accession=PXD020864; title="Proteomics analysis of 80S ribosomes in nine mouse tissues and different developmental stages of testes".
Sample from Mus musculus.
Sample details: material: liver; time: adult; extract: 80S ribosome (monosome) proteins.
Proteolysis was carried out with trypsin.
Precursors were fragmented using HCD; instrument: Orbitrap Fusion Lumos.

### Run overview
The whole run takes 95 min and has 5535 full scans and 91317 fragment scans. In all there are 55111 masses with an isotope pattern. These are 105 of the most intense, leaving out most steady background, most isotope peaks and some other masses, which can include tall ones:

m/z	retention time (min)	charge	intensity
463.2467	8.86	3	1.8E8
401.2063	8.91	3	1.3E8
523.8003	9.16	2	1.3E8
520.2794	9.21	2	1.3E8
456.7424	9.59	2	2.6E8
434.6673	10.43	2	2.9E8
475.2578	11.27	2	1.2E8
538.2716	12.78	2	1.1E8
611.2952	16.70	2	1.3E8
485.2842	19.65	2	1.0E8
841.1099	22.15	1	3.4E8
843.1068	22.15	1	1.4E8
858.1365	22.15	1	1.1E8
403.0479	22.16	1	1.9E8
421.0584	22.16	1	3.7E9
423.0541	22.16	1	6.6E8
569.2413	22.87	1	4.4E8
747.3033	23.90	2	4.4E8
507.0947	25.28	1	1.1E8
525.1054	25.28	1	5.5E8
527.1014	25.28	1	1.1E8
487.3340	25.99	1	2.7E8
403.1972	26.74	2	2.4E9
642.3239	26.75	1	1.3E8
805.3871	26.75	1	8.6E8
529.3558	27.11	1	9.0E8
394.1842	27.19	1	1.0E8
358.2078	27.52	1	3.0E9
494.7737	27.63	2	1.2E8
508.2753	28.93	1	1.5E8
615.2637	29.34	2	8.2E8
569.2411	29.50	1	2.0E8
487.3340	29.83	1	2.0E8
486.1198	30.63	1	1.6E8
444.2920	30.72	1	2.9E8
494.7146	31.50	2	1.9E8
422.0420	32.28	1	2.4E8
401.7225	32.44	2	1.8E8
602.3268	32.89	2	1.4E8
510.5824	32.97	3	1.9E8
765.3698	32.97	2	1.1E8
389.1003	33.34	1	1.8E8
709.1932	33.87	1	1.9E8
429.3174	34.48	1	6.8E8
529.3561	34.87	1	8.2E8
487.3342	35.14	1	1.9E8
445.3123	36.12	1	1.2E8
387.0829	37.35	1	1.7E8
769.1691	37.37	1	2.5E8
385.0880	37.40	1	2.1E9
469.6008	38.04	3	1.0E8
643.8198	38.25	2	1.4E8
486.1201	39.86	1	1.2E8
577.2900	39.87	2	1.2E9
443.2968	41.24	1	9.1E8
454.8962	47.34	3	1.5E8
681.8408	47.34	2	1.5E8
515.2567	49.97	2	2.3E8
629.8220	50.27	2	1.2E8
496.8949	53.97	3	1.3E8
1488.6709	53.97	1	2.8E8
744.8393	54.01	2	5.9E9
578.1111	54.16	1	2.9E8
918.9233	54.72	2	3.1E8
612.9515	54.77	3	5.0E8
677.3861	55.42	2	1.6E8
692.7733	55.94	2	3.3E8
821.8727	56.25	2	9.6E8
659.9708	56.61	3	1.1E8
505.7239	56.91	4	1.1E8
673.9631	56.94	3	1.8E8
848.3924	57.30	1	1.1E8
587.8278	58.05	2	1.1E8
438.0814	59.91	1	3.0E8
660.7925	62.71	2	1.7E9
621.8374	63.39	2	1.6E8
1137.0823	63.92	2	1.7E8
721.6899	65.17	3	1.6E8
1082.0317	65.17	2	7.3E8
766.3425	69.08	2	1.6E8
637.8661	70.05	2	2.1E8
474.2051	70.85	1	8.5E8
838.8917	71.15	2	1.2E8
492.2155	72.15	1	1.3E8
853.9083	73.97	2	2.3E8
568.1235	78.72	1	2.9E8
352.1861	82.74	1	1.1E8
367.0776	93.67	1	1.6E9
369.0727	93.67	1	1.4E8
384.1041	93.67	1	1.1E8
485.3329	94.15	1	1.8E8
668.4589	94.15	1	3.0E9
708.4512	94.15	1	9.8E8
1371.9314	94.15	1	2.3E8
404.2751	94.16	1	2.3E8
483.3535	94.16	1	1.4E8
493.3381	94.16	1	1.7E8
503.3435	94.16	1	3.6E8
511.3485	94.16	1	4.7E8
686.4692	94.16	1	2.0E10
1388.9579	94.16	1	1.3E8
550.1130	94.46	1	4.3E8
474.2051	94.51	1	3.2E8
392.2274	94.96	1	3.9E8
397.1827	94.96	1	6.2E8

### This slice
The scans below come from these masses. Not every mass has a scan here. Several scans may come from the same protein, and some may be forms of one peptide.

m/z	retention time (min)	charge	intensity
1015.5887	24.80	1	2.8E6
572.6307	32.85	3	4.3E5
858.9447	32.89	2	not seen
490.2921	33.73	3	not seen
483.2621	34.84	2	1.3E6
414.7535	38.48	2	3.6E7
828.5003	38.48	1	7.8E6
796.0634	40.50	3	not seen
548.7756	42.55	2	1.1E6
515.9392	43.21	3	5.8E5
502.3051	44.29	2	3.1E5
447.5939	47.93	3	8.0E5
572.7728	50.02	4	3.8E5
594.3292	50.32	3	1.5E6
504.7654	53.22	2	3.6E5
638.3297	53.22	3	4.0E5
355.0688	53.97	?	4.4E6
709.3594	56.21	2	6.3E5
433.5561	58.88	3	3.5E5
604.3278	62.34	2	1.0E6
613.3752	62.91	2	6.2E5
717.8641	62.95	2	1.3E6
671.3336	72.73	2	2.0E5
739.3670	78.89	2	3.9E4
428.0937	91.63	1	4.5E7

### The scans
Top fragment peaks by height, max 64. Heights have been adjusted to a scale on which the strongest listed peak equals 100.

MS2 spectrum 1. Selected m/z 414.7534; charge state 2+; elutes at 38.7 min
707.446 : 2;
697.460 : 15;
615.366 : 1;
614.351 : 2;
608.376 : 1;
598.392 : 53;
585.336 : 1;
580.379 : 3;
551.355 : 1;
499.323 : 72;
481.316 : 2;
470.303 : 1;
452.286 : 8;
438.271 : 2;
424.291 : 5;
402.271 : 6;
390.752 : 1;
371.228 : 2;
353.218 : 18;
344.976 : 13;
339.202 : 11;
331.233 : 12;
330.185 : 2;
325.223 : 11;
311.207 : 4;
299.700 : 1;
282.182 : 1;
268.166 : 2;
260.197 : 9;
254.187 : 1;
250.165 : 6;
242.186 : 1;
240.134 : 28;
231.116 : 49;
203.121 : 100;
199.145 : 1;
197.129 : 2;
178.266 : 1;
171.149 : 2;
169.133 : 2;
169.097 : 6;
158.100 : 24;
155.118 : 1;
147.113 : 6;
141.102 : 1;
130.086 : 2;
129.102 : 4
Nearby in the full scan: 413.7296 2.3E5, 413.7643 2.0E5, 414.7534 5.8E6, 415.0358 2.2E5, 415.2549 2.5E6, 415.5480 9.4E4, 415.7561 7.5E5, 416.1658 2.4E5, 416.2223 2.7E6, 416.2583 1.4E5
Candidate: MVVPAALK
Match confidence: 0.99
Source protein: Large ribosomal subunit protein uL13 (Rpl13a, P19253)
Explained peaks: 129.10: y1-H2O | 130.09: y1-NH3 | 141.10: internal-PA-CO | 147.11: y1 | 169.10: internal-PA | 169.13: internal-VP-CO | 171.15: internal-VV-CO | 197.13: internal-VP | 199.15: internal-VV | 203.12: a2 | 231.12: b2 | 240.13: internal-PAA | 242.19: y2-H2O | 250.17: y5++ | 260.20: y2 | 268.17: internal-VPA | 299.70: y6++ | 330.19: b3 | 331.23: y3 | 339.20: internal-VPAA | 353.22: internal-PAAL | 402.27: y4 | 499.32: y5 | 598.39: y6 | 697.46: y7

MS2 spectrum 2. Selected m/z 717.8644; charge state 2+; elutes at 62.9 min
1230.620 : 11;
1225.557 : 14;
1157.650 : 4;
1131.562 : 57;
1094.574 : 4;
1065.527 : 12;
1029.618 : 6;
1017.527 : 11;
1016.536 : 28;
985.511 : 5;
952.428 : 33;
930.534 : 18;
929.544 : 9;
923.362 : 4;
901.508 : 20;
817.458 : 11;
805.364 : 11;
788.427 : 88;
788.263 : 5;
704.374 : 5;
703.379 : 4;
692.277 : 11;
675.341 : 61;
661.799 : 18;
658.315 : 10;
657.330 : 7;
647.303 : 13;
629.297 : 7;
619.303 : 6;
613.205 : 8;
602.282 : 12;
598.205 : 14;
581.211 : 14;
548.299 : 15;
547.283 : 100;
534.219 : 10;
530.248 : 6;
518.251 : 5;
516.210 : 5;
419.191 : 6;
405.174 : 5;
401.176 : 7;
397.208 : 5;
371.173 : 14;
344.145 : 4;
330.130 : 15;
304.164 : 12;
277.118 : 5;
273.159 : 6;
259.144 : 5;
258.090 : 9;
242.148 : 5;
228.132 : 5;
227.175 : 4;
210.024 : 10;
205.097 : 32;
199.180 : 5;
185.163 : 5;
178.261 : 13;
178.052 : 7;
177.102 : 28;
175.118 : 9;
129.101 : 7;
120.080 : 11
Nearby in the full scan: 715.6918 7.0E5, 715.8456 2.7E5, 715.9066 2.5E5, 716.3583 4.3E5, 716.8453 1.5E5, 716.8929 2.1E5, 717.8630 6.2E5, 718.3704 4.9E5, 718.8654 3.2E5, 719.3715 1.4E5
Candidate: GFVDDIIQPSSTR
Match confidence: 0.99
Source protein: Propionyl-CoA carboxylase beta chain, mitochondrial (Pccb, Q99MN9)
Explained peaks: 120.08: Imm-F | 175.12: y1 | 177.10: a2 | 199.18: internal-II-CO | 205.10: b2 | 227.18: internal-II | 242.15: internal-IQ | 304.16: b3 | 330.13: internal-VDD | 344.15: internal-DDI | 419.19: b4 | 516.21: b5-H2O | 534.22: b5 | 547.28: y5 | 629.30: b6-H2O | 647.30: b6 | 657.33: y6-H2O | 658.32: y6-NH3 | 675.34: y6 | 788.43: y7 | 901.51: y8 | 1016.54: y9 | 1131.56: y10 | 1230.62: y11
Looks chimeric with: LPC(+57.02)IFIC(+57.02)ENNR/2 at m/z 718.34, with 371.17: b3 | 692.28: y5 | 805.36: y6 | 952.43: y7

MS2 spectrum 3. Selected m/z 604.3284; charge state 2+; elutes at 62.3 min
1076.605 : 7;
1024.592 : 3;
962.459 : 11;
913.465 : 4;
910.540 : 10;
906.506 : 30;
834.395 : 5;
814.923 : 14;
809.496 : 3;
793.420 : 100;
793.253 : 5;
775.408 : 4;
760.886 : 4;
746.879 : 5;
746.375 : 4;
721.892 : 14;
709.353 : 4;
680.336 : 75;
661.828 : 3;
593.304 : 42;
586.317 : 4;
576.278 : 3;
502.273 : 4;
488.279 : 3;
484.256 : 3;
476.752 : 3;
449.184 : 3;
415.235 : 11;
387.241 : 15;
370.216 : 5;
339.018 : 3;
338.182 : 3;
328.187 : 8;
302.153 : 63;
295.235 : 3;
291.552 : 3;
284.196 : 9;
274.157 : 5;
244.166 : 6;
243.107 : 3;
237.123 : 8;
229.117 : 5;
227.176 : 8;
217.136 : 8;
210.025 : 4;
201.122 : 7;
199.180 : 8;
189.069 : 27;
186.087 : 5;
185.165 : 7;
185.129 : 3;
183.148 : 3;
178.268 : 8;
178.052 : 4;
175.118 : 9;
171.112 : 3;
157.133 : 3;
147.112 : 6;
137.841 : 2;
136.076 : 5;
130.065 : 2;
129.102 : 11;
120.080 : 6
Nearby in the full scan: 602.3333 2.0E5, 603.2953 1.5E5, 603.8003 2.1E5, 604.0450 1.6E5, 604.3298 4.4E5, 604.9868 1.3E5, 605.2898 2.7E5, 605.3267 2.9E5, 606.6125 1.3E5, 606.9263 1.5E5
Candidate: MGLILSPASYR
Match confidence: 0.99
Source protein: Cytochrome P450 2J5 (Cyp2j5, O54749)
Explained peaks: 136.08: Imm-Y | 171.11: internal-GL | 175.12: y1 | 189.07: b2 | 199.18: internal-LI-CO | 201.12: internal-LS | 227.18: internal-LI | 274.16: a3 | 284.20: internal-GLI | 302.15: b3 | 338.18: y2 | 387.24: a4 | 415.24: b4 | 576.28: y5-NH3 | 593.30: y5 | 680.34: y6 | 775.41: y7-H2O | 793.42: y7 | 906.51: y8 | 1076.61: y10

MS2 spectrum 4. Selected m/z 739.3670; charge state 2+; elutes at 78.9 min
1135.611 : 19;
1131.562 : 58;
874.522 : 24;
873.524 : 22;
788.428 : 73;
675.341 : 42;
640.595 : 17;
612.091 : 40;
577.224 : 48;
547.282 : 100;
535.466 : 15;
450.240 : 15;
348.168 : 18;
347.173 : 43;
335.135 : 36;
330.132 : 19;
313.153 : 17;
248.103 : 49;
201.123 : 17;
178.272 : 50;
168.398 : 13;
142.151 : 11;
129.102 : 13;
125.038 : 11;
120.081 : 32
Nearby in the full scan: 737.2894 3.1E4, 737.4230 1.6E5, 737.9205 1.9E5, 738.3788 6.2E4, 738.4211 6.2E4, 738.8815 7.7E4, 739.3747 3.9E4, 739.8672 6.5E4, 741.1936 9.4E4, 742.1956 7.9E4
Against scan 2, the neutral mass is about 43.01 Da heavier. The peaks in common include scan 2's y5, y6, y7 and y10. Shifted by that mass: scan 2's b2 to 248.10, b3 to 347.17, b5 to 577.22.
Candidate: (+43.01)-GFVDDIIQPSSTR
Match confidence: 0.90
Source protein: Propionyl-CoA carboxylase beta chain, mitochondrial (Pccb, Q99MN9)
Explained peaks: 120.08: Imm-F | 248.10: b2 | 313.15: internal-QPS | 330.13: internal-VDD | 347.17: b3 | 547.28: y5 | 577.22: b5 | 675.34: y6 | 788.43: y7 | 1131.56: y10

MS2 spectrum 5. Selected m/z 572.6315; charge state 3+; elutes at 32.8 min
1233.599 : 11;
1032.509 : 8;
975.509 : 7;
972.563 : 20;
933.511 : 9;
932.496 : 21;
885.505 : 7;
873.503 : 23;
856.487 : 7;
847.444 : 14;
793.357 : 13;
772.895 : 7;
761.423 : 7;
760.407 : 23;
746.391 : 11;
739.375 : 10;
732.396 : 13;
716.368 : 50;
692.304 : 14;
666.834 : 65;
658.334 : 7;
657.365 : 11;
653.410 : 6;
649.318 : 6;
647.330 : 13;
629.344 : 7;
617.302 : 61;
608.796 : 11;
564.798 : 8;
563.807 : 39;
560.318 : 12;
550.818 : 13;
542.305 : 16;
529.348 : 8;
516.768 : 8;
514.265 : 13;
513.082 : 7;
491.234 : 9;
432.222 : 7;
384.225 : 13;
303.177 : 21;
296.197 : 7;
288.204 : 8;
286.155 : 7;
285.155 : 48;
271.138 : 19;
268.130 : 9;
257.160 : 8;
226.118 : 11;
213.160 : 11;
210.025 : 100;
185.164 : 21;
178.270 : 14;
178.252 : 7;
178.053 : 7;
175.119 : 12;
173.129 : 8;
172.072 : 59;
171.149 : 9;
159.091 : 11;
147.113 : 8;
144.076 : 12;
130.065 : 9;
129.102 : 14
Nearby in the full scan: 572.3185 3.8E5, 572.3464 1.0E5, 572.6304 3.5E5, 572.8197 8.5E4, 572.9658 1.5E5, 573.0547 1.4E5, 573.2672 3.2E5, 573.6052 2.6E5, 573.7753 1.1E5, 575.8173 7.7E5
Candidate: NGLVVSNGQTWKEQR
Match confidence: 0.99
Source protein: Cytochrome P450 2J5 (Cyp2j5, O54749)
Explained peaks: 144.08: a2 | 159.09: Imm-W | 172.07: b2 | 175.12: y1 | 185.16: internal-LV-CO | 213.16: internal-LV | 257.16: a3 | 268.13: b3-NH3 | 285.16: b3 | 286.16: y2-NH3 | 303.18: y2 | 384.23: b4 | 432.22: y3 | 516.77: y8++ | 542.31: y4-H2O | 560.32: y4 | 608.80: y10-NH3++ | 617.30: y10++ | 658.33: y11-NH3++ | 666.83: y11++ | 716.37: y12++ | 746.39: y5 | 847.44: y6 | 975.51: y7 | 1032.51: y8 | 1233.60: y10
Looks chimeric with: GNDKVPGAWTEAC(+57.02)GQK/3 at m/z 573.27, with 147.11: y1 | 514.27: b5 | 692.30: y6 | 739.38: b8 | 793.36: y7

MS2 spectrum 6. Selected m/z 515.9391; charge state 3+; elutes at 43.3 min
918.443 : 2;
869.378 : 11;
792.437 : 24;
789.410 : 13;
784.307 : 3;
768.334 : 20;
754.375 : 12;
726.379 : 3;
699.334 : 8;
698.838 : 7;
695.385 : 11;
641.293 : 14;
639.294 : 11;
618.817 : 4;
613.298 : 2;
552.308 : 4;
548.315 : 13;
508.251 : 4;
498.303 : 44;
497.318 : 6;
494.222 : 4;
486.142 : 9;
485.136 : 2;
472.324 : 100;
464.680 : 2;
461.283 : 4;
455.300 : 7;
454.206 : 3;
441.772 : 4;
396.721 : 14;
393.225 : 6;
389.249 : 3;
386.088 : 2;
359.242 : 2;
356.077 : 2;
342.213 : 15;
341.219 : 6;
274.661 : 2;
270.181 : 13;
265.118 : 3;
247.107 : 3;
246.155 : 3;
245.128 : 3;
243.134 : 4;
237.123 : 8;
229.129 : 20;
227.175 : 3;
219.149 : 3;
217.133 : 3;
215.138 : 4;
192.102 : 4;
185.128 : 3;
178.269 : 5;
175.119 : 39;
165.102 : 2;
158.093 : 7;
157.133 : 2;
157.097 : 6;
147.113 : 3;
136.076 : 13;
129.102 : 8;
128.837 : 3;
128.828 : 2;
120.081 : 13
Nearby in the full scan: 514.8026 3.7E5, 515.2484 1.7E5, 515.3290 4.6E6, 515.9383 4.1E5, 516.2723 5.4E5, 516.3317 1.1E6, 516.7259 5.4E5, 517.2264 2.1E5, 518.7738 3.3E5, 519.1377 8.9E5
Candidate: KSDYFIPFSTGKR
Match confidence: 0.99
Source protein: Cytochrome P450 2C37 (Cyp2c37, P56654)
Explained peaks: 120.08: Imm-F | 136.08: Imm-Y | 158.09: y1-NH3 | 175.12: y1 | 274.66: y5++ | 396.72: y7++ | 461.28: y4 | 494.22: b4 | 548.32: y5 | 613.30: b11-H2O++ | 641.29: b5 | 695.39: y6 | 726.38: a6 | 754.38: b6 | 792.44: y7
Looks chimeric with: YTEMDFAR/2 at m/z 516.73, with 246.16: y2 | 265.12: b2 | 393.23: y3 | 508.25: y4 | 639.29: y5 | 768.33: y6 | 869.38: y7

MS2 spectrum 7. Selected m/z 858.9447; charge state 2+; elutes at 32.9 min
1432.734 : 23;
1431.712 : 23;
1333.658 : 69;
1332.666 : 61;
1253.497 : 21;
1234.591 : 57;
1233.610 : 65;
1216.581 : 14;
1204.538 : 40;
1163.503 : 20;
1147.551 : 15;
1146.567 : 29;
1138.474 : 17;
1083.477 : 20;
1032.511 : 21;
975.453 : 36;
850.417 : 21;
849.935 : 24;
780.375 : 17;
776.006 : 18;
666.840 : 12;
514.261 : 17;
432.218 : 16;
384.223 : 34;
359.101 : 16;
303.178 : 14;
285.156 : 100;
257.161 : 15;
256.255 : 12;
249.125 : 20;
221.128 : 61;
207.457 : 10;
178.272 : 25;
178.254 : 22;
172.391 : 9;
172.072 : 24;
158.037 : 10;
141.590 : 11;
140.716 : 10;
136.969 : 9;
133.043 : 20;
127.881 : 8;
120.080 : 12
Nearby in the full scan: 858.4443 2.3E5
Candidate: NGLVVSNGQTWKEQR picked at isotope +1
Match confidence: 0.99
Source protein: Cytochrome P450 2J5 (Cyp2j5, O54749)
Explained peaks: 172.07: b2 | 257.16: a3 | 285.16: b3 | 303.18: y2 | 384.22: b4 | 432.22: y3 | 666.84: y11++ | 849.94: p-NH3++ | 1032.51: y8 | 1146.57: y9 | 1216.58: y10-NH3 | 1233.61: y10 | 1332.67: y11 | 1333.66: y11 isotope | 1431.71: y12

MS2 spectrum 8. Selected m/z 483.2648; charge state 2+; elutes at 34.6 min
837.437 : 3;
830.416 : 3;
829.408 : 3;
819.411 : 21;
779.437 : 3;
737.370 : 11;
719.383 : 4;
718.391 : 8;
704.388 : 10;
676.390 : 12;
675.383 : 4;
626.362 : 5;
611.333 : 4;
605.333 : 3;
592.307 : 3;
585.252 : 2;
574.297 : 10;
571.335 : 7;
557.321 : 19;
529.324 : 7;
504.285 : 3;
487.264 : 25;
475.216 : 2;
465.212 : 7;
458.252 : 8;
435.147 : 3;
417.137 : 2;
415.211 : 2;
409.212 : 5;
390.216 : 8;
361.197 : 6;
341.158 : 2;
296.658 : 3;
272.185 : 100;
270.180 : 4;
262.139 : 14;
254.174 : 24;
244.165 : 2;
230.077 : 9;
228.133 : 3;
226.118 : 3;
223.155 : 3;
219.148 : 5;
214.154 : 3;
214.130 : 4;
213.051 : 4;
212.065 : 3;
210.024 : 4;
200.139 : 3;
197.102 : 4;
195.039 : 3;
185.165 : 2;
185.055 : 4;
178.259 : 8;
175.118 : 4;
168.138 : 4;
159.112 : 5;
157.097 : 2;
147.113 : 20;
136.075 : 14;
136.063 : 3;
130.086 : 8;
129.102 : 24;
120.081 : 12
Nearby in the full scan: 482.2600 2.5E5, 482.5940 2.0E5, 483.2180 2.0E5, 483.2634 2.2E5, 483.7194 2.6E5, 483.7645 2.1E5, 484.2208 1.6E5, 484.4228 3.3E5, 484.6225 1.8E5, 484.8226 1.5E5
Candidate: GRFPVFDK
Match confidence: 0.99
Source protein: Cytochrome P450 2C37 (Cyp2c37, P56654)
Explained peaks: 120.08: Imm-F | 129.10: y1-H2O | 130.09: y1-NH3 | 147.11: y1 | 197.10: b2-NH3 | 214.13: b2 | 262.14: y2 | 361.20: b3 | 409.21: y3 | 458.25: b4 | 529.32: a5 | 557.32: b5 | 605.33: y5 | 676.39: a6 | 704.39: b6 | 819.41: b7

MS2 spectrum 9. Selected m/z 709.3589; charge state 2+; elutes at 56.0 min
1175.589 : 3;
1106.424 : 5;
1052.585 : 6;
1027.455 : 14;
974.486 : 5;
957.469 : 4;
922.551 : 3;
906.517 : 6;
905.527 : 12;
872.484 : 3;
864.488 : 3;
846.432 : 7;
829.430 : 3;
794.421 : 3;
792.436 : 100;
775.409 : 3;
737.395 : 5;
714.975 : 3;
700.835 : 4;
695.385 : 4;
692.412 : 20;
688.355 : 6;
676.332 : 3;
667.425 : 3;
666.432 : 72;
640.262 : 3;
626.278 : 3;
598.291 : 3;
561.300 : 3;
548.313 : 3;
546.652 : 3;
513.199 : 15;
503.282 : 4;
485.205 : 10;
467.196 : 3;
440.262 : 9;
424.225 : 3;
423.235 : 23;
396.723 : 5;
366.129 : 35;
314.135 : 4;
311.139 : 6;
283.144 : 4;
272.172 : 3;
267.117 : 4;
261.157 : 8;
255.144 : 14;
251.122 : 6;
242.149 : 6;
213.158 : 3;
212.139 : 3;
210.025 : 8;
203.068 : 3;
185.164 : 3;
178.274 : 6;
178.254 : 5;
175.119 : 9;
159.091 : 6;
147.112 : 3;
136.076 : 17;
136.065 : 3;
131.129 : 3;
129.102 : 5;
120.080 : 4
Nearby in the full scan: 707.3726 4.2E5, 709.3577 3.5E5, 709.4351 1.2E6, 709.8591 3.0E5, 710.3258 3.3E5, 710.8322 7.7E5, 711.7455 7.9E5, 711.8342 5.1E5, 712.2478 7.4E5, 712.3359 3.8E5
Against scan 6, the neutral mass is about 128.09 Da lighter. The peaks in common include that scan's y1, y5, y6, y7 and y7++. Shifted by that mass: scan 6's b4 to 366.13 (b3 here), b5 to 513.20 (b4 here), b6 to 626.28 (b5 here).
Candidate: SDYFIPFSTGKR
Match confidence: 0.99
Source protein: Cytochrome P450 2C37 (Cyp2c37, P56654)
Explained peaks: 120.08: Imm-F | 136.08: Imm-Y | 175.12: y1 | 203.07: b2 | 366.13: b3 | 396.72: y7++ | 424.23: internal-YFI | 485.21: a4 | 513.20: b4 | 548.31: y5 | 598.29: a5 | 626.28: b5 | 695.39: y6 | 700.84: p-NH3++ | 775.41: y7-NH3 | 792.44: y7 | 905.53: y8 | 1052.59: y9

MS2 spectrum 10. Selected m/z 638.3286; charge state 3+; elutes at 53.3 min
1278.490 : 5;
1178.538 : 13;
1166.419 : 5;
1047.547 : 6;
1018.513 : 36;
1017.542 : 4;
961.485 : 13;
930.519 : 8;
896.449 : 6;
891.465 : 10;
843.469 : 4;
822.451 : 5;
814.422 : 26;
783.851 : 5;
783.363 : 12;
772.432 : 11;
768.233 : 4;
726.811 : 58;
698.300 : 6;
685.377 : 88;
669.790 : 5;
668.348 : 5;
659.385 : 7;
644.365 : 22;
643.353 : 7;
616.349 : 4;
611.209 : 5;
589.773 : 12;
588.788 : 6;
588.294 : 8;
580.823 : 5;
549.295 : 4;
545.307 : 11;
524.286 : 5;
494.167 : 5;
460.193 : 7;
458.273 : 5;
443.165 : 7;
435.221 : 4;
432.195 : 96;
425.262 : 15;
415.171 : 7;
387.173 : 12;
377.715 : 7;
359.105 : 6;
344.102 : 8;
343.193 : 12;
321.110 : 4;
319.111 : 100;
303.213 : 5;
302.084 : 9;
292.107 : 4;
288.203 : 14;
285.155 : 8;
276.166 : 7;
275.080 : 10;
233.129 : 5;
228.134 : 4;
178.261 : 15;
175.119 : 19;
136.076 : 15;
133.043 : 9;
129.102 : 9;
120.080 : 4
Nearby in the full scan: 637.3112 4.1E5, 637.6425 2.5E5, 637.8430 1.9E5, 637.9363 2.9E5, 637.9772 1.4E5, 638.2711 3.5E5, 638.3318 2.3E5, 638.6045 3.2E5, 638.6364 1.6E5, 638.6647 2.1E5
Candidate: ILC(+57.02)HMQLSSAQVEQLR
Match confidence: 0.90
Source protein: Transmembrane 9 superfamily member 1 (Tm9sf1, Q9DBU0)
Explained peaks: 133.04: Imm-C(cam) | 175.12: y1 | 288.20: y2 | 377.72: y6-H2O++ | 545.31: y4 | 772.43: y6 | 783.36: b6 | 843.47: y7 | 896.45: b7 | 1017.54: y9

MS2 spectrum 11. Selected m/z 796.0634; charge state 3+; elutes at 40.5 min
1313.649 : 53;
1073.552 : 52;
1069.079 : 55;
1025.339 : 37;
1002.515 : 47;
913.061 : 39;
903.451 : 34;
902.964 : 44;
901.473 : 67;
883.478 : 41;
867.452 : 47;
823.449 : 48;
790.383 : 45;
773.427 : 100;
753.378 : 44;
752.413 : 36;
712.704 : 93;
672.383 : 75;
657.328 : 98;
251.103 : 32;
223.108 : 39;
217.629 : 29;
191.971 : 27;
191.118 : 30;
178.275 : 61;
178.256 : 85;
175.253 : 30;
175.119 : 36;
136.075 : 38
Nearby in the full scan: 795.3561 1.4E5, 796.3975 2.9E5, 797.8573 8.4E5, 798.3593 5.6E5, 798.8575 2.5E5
Candidate: YSPAYAHLVAPGEEGATGAGPSKR
Match confidence: 0.90
Source protein: Peroxisomal targeting signal 1 receptor (Pex5, O09012)
Explained peaks: 136.08: Imm-Y | 175.12: y1 | 223.11: a2 | 251.10: b2 | 657.33: y14++ | 672.38: y7 | 712.70: y22+++ | 773.43: y8 | 790.38: p-NH3+++ | 867.45: y18++ | 883.48: y10-H2O | 901.47: y10 | 902.96: y19++ | 903.45: b8 | 1002.52: b9 | 1073.55: b10 | 1313.65: y14

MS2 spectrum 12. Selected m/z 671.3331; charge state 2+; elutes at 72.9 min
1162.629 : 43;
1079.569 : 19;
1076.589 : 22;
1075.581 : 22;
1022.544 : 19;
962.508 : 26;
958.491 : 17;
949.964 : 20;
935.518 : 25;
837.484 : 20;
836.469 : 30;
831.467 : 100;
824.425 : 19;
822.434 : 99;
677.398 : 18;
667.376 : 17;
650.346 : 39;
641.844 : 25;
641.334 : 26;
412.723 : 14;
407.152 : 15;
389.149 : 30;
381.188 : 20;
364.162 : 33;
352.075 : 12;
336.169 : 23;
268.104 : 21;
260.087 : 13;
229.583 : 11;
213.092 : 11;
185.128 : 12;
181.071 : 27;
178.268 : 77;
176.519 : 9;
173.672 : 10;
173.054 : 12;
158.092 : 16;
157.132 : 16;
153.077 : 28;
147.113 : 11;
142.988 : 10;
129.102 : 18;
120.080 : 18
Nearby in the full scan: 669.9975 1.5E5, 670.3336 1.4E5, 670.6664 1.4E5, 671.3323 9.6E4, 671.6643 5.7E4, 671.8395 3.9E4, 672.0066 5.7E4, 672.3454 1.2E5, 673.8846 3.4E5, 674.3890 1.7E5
Candidate: (+43.01)-ESFLPFSMGKR
Match confidence: 0.30
Source protein: Cytochrome P450 2J5 (Cyp2j5, O54749) (or a close relative), if the peptide is right
Explained peaks: 120.08: Imm-F | 158.09: y1-NH3 | 173.05: b1 | 260.09: b2 | 389.15: b3-H2O | 407.15: b3 | 822.43: y7 | 935.52: y8

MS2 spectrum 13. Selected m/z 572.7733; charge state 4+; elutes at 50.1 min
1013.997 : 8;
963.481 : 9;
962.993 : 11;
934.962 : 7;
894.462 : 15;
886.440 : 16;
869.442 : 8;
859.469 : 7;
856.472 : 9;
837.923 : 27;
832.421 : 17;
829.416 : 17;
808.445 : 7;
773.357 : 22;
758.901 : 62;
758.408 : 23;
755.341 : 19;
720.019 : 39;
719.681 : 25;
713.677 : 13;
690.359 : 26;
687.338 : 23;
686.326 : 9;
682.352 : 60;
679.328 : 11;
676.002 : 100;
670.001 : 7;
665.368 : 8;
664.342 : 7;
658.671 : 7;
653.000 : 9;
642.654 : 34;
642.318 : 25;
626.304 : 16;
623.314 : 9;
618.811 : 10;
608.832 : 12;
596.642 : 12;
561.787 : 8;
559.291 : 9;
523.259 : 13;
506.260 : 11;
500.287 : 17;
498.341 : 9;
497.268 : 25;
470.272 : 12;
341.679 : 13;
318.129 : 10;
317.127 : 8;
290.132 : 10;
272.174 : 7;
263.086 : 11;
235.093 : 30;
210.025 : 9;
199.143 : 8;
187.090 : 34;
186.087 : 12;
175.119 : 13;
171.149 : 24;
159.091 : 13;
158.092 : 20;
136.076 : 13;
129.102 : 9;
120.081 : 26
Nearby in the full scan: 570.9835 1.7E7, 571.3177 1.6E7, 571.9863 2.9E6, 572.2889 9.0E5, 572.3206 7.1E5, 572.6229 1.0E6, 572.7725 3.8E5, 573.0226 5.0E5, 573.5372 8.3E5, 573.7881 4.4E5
Candidate: MMTGGFFHKEEFRPSAPYR
Match confidence: 0.99
Source protein: 4-aminobutyrate aminotransferase, mitochondrial (Abat, P61922)
Explained peaks: 120.08: Imm-F | 136.08: Imm-Y | 158.09: y1-NH3 | 175.12: y1 | 235.09: a2 | 263.09: b2 | 497.27: y8++ | 506.26: y12+++ | 561.79: y9++ | 623.31: y15+++ | 626.30: y10++ | 642.32: y16+++ | 642.65: y16+++ isotope | 676.00: y17+++ | 690.36: y6 | 719.68: y18+++ | 720.02: y18+++ isotope | 832.42: y13++
Looks chimeric with: HQGSLYSLFPDHSVK/3 at m/z 572.29, with 470.27: y4 | 523.26: b5 | 682.35: y6 | 686.33: b6 | 773.36: b7 | 829.42: y7 | 886.44: b8

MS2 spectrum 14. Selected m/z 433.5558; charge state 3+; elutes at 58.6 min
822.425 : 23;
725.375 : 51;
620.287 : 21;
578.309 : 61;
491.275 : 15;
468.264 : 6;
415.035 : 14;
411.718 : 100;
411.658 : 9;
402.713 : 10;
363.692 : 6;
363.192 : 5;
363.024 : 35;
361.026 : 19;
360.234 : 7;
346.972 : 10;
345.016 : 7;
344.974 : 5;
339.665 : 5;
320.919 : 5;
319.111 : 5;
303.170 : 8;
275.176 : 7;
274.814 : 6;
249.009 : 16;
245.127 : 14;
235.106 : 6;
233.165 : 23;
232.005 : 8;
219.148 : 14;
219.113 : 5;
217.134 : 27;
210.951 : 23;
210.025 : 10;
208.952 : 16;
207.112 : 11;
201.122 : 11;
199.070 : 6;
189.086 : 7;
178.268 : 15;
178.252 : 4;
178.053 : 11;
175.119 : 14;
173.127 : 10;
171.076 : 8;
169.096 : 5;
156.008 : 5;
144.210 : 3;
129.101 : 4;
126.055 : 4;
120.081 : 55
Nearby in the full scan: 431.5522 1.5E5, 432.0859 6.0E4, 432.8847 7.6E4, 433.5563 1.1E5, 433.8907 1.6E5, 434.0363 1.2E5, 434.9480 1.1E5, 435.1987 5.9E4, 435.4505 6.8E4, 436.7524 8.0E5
Candidate: ESFLPFSMGKR
Match confidence: 0.99
Source protein: Cytochrome P450 2J5 (Cyp2j5, O54749) (or a close relative)
Explained peaks: 120.08: Imm-F | 175.12: y1 | 189.09: a2 | 199.07: b2-H2O | 207.11: internal-SF-CO | 217.13: internal-PF-CO | 235.11: internal-SF | 245.13: internal-PF | 360.23: y3 | 363.19: y6++ | 402.71: y7-H2O++ | 411.72: y7++ | 468.26: y8++ | 491.28: y4 | 578.31: y5 | 725.38: y6 | 822.43: y7

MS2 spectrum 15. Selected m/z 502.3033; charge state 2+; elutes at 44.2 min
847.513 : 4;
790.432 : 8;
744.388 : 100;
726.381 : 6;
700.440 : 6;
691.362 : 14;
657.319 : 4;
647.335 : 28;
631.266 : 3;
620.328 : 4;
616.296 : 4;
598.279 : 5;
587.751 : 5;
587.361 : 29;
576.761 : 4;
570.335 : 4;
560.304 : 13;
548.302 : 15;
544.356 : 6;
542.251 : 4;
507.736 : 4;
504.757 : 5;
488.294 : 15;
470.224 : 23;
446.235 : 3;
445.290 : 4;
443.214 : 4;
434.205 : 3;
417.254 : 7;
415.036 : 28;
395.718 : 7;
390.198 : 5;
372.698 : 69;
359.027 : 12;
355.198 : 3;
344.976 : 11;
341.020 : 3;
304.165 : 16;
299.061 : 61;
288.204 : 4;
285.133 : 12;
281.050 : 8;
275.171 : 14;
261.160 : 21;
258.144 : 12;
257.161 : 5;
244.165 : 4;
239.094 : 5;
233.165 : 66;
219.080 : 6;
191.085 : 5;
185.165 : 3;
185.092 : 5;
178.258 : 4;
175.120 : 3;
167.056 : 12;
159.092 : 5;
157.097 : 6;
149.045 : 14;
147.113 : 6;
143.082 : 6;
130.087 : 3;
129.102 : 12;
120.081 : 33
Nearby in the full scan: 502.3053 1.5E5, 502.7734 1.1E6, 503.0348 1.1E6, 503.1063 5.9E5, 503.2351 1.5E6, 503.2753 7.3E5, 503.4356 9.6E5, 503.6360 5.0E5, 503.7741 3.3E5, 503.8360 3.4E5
Candidate: GVFIVAAK(+43.01)R
Match confidence: 0.75
Source protein: 3-ketoacyl-CoA thiolase, mitochondrial (Acaa2, Q8BWT1), if the peptide is right
Explained peaks: 120.08: Imm-F | 129.10: a2 | 157.10: b2 | 175.12: y1 | 304.17: b3 | 417.25: b4 | 488.29: y4 | 570.34: y5-NH3 | 587.36: b6 | 700.44: y6 | 847.51: y7

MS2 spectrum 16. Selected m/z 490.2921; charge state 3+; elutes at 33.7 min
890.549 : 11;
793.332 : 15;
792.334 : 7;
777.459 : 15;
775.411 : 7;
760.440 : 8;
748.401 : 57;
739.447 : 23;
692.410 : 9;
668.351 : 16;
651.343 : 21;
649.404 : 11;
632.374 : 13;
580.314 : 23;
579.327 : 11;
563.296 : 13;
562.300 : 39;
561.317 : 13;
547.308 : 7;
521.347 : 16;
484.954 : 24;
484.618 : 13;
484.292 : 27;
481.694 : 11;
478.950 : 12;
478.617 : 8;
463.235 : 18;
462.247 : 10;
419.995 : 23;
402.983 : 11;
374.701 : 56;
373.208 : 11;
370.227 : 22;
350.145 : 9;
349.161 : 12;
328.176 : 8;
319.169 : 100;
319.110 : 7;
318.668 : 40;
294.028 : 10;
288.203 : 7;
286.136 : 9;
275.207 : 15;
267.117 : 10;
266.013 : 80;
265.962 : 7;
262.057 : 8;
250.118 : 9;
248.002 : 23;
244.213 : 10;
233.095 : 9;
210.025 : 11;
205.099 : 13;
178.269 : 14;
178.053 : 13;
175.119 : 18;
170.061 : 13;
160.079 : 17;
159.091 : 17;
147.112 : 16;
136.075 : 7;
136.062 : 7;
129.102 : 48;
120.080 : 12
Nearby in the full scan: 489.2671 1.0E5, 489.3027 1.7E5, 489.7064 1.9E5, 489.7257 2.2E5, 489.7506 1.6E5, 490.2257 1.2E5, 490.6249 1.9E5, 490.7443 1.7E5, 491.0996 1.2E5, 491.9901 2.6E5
Candidate: QTHLVLQQFVKK
Match confidence: 0.99
Source protein: Cytochrome P450 2J5 (Cyp2j5, O54749)
Explained peaks: 120.08: Imm-F | 129.10: y1-H2O | 147.11: y1 | 275.21: y2 | 349.16: b3-H2O | 350.15: b3-NH3 | 462.25: b4-H2O | 463.24: b4-NH3 | 484.29: p-H2O+++ | 484.62: p-NH3+++ | 521.35: y4 | 561.32: b5-H2O | 562.30: b5-NH3 | 579.33: b5 | 632.37: y5-NH3 | 649.40: y5 | 692.41: b6 | 760.44: y6-NH3 | 777.46: y6 | 890.55: y7

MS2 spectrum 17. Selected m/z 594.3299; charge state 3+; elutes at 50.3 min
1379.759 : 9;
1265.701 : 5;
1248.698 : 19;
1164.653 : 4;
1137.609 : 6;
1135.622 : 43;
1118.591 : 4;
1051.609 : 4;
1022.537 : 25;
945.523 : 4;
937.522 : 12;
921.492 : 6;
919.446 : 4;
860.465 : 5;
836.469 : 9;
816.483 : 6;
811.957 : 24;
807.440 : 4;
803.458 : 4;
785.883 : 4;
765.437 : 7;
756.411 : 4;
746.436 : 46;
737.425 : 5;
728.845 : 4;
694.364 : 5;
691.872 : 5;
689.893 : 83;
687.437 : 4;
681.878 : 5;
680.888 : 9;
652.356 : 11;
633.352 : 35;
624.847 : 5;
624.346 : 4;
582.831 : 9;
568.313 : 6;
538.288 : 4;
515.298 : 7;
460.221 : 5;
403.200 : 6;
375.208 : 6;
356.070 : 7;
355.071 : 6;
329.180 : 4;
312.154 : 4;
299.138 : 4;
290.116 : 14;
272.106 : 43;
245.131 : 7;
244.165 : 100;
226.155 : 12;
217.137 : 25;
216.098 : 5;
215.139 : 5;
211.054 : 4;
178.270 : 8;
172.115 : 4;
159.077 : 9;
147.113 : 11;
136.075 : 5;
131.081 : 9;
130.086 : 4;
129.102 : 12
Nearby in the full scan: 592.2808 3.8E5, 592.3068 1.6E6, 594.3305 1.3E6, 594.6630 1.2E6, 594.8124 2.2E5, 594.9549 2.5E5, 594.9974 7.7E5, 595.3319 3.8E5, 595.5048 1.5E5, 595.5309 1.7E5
Candidate: GTMILTNLTALHRDPK
Match confidence: 0.99
Source protein: Cytochrome P450 2J5 (Cyp2j5, O54749)
Explained peaks: 129.10: y1-H2O | 130.09: y1-NH3 | 131.08: a2 | 147.11: y1 | 159.08: b2 | 215.14: internal-LT | 216.10: internal-TN | 217.14: internal-MI-CO | 226.16: y2-H2O | 244.17: y2 | 245.13: internal-MI | 272.11: b3-H2O | 290.12: b3 | 329.18: internal-LTN | 375.21: a4 | 403.20: b4 | 515.30: y4 | 582.83: y10++ | 624.35: y11-H2O++ | 624.85: b12-H2O++ | 633.35: y11++ | 652.36: y5 | 680.89: y12-H2O++ | 689.89: y12++ | 737.43: y13-H2O++ | 746.44: y13++ | 765.44: y6 | 811.96: y14++ | 836.47: y7 | 937.52: y8 | 945.52: b9 | 1164.65: y10 | 1265.70: y11

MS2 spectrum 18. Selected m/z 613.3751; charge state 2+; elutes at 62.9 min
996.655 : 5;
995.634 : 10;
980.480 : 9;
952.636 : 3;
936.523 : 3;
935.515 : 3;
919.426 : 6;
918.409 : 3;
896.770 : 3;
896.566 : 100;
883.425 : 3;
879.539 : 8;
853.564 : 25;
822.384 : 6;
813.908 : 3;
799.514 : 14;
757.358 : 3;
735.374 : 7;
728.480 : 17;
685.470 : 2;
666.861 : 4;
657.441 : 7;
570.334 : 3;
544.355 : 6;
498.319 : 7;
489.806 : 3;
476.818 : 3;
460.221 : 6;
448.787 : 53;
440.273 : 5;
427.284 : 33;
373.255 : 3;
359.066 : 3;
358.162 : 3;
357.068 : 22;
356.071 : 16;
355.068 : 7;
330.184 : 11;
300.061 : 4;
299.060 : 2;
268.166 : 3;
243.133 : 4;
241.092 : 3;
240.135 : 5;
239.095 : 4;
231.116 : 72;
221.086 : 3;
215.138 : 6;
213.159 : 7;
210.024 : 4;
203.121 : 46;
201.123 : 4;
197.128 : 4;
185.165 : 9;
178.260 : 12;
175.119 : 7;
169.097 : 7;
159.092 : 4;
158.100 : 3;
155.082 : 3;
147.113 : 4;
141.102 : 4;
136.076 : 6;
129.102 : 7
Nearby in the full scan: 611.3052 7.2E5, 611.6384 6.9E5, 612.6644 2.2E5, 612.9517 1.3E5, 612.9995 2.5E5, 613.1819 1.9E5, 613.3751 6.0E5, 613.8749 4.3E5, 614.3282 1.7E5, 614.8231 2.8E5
Against scan 1, this peptide measures about 397.24 Da heavier. Recurring here: that scan's b2 and b3. Moved by the same mass: that scan's y1 to 544.36 (y4 here), y2 to 657.44 (y5 here), y3 to 728.48 (y6 here), y4 to 799.51 (y7 here), y5 to 896.57 (y8 here).
Candidate: MVVPAALK(+43.01)VVR
Match confidence: 0.90
Source protein: Large ribosomal subunit protein uL13 (Rpl13a, P19253)
Explained peaks: 141.10: internal-PA-CO | 169.10: internal-PA | 175.12: y1 | 197.13: internal-VP | 203.12: a2 | 231.12: b2 | 240.14: internal-PAA | 268.17: internal-VPA | 330.18: b3 | 373.26: y3 | 440.27: y8-NH3++ | 448.79: y8++ | 489.81: y9-NH3++ | 498.32: y9++ | 544.36: y4 | 657.44: y5 | 728.48: y6 | 799.51: y7 | 879.54: y8-NH3 | 896.57: y8 | 995.63: y9

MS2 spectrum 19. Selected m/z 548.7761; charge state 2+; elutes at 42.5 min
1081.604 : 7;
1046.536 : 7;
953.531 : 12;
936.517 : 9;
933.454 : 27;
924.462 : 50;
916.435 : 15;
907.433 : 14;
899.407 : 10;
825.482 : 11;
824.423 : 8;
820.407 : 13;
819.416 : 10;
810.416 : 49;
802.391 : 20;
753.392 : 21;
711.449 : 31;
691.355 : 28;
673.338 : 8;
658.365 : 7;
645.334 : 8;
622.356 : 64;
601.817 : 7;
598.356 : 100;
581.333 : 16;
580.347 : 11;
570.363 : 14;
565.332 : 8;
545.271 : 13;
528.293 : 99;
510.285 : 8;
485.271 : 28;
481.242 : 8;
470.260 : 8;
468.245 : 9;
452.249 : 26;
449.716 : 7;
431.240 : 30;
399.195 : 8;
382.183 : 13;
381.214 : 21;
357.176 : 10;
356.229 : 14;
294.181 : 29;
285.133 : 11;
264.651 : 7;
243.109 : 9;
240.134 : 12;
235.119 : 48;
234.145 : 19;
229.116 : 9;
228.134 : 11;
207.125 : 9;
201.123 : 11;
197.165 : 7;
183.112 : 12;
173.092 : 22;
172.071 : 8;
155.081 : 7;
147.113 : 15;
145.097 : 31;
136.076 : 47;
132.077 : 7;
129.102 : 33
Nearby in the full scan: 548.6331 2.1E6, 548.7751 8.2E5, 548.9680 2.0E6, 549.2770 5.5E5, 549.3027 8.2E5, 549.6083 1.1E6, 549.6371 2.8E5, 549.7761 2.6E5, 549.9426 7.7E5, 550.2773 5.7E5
Candidate: ATNGMGLAFSK
Match confidence: 0.99
Source protein: Cytochrome P450 2C37 (Cyp2c37, P56654)
Explained peaks: 129.10: y1-H2O | 145.10: a2 | 147.11: y1 | 155.08: b2-H2O | 173.09: b2 | 234.15: y2 | 381.21: y3 | 452.25: y4 | 565.33: y5 | 622.36: y6 | 753.39: y7 | 810.42: y8 | 907.43: y9-NH3 | 924.46: y9
Looks chimeric with: KQVEILNQYPHFK/3 at m/z 548.63, with 294.18: y2 | 356.23: b3 | 431.24: y3 | 485.27: b4 | 528.29: y4 | 598.36: b5 | 691.36: y5 | 819.42: y6 | 825.48: b7 | 933.45: y7 | 1046.54: y8

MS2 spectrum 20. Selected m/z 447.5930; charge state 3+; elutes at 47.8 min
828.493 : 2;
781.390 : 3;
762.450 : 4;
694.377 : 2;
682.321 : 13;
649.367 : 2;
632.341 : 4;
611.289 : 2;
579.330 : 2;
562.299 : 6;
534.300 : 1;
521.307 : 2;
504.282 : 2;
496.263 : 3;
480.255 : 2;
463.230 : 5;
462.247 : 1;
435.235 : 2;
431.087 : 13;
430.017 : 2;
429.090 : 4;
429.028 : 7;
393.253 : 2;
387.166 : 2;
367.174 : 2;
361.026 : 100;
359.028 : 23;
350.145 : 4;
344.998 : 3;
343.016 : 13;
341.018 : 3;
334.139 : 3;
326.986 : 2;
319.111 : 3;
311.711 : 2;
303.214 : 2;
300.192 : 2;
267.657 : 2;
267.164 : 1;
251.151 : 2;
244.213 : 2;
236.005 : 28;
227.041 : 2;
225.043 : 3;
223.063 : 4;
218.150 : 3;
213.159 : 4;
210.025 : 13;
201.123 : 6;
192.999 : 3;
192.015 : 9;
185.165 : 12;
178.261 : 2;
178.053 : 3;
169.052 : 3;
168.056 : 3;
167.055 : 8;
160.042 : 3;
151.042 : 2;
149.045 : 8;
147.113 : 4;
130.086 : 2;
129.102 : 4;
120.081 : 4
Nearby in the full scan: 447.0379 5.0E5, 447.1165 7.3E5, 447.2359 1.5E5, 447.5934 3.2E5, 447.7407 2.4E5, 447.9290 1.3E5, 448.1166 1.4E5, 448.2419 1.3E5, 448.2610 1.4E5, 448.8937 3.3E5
Compared with scan 16, the neutral mass is about 128.10 Da lighter. Shared peaks include that scan's b5 and y1. Moved by the same mass: that scan's y4 to 393.25 (y3 here), y5 to 521.31 (y4 here), y6 to 649.37 (y5 here), y7 to 762.45 (y6 here).
Candidate: QTHLVLQQFVK
Match confidence: 0.90
Source protein: Cytochrome P450 2J5 (Cyp2j5, O54749)
Explained peaks: 120.08: Imm-F | 129.10: y1-H2O | 130.09: y1-NH3 | 147.11: y1 | 350.15: b3-NH3 | 367.17: b3 | 393.25: y3 | 462.25: b4-H2O | 463.23: b4-NH3 | 480.26: b4 | 504.28: y4-NH3 | 521.31: y4 | 562.30: b5-NH3 | 579.33: b5 | 632.34: y5-NH3 | 649.37: y5 | 762.45: y6
Looks chimeric with: LVADFMAK/2 at m/z 447.74, with 213.16: b2 | 218.15: y2 | 496.26: y4 | 611.29: y5 | 682.32: y6 | 781.39: y7

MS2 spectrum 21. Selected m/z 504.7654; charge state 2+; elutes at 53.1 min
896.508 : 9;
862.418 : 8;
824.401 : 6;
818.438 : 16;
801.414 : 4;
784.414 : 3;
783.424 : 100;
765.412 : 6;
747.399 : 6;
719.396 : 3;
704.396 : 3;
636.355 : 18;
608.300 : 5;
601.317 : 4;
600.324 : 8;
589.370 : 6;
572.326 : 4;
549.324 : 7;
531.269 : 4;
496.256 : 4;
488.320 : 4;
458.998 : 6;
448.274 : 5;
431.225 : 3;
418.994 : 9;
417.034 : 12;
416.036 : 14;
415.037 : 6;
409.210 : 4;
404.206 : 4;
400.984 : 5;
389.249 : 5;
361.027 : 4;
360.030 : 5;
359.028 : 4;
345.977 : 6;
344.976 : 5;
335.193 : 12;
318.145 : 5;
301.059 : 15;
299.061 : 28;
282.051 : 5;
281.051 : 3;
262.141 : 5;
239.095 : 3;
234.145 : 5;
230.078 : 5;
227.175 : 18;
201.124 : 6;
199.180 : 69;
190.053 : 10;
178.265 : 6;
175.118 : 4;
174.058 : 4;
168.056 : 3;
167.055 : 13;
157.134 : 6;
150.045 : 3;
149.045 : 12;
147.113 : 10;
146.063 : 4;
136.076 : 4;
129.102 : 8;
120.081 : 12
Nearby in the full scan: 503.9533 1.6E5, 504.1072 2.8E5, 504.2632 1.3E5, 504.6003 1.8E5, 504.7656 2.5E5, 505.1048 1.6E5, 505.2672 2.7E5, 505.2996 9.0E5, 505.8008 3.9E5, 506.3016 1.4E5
Candidate: unidentified

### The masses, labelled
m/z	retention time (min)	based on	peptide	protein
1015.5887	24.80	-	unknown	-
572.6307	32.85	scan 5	NGLVVSNGQTWKEQR	Cyp2j5
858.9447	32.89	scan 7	NGLVVSNGQTWKEQR picked at isotope +1	Cyp2j5
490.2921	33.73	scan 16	QTHLVLQQFVKK	Cyp2j5
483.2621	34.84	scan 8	GRFPVFDK	Cyp2c37
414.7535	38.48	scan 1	MVVPAALK	Rpl13a
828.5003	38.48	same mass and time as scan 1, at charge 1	MVVPAALK	Rpl13a
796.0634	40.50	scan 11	YSPAYAHLVAPGEEGATGAGPSKR	Pex5
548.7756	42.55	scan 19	ATNGMGLAFSK	Cyp2c37
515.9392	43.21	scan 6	KSDYFIPFSTGKR	Cyp2c37
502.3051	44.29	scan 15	GVFIVAAK(+43.01)R (uncertain)	Acaa2, if the peptide is right
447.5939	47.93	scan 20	QTHLVLQQFVK	Cyp2j5
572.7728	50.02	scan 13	MMTGGFFHKEEFRPSAPYR	Abat
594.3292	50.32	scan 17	GTMILTNLTALHRDPK	Cyp2j5
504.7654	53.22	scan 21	unknown	-
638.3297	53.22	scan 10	ILC(+57.02)HMQLSSAQVEQLR	Tm9sf1
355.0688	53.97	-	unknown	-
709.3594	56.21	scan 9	SDYFIPFSTGKR	Cyp2c37
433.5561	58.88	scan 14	ESFLPFSMGKR	Cyp2j5 (or a close relative)
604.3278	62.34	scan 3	MGLILSPASYR	Cyp2j5
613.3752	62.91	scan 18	MVVPAALK(+43.01)VVR	Rpl13a
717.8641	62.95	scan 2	GFVDDIIQPSSTR	Pccb
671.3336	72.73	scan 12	(+43.01)-ESFLPFSMGKR (only a guess)	Cyp2j5 (or a close relative), if the peptide is right
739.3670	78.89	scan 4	(+43.01)-GFVDDIIQPSSTR	Pccb
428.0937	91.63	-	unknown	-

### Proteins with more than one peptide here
- Scans 1 and 18: 2 peptides of Large ribosomal subunit protein uL13 (Rpl13a, P19253). These scans cover residues 118-128 of its 203 residues.
- Scans 3, 5, 7, 14, 16, 17 and 20: 6 peptides of Cytochrome P450 2J5 (Cyp2j5, O54749). These scans cover residues 63-74, 124-138, 397-412, 435-445 and 484-494 of its 501 residues. 1 of the peptides could also come from a close relative. Scan 12 may belong here too.
- Scans 6, 8, 9 and 19: 4 peptides of Cytochrome P450 2C37 (Cyp2c37, P56654). These scans cover residues 98-116 and 421-433 of its 490 residues.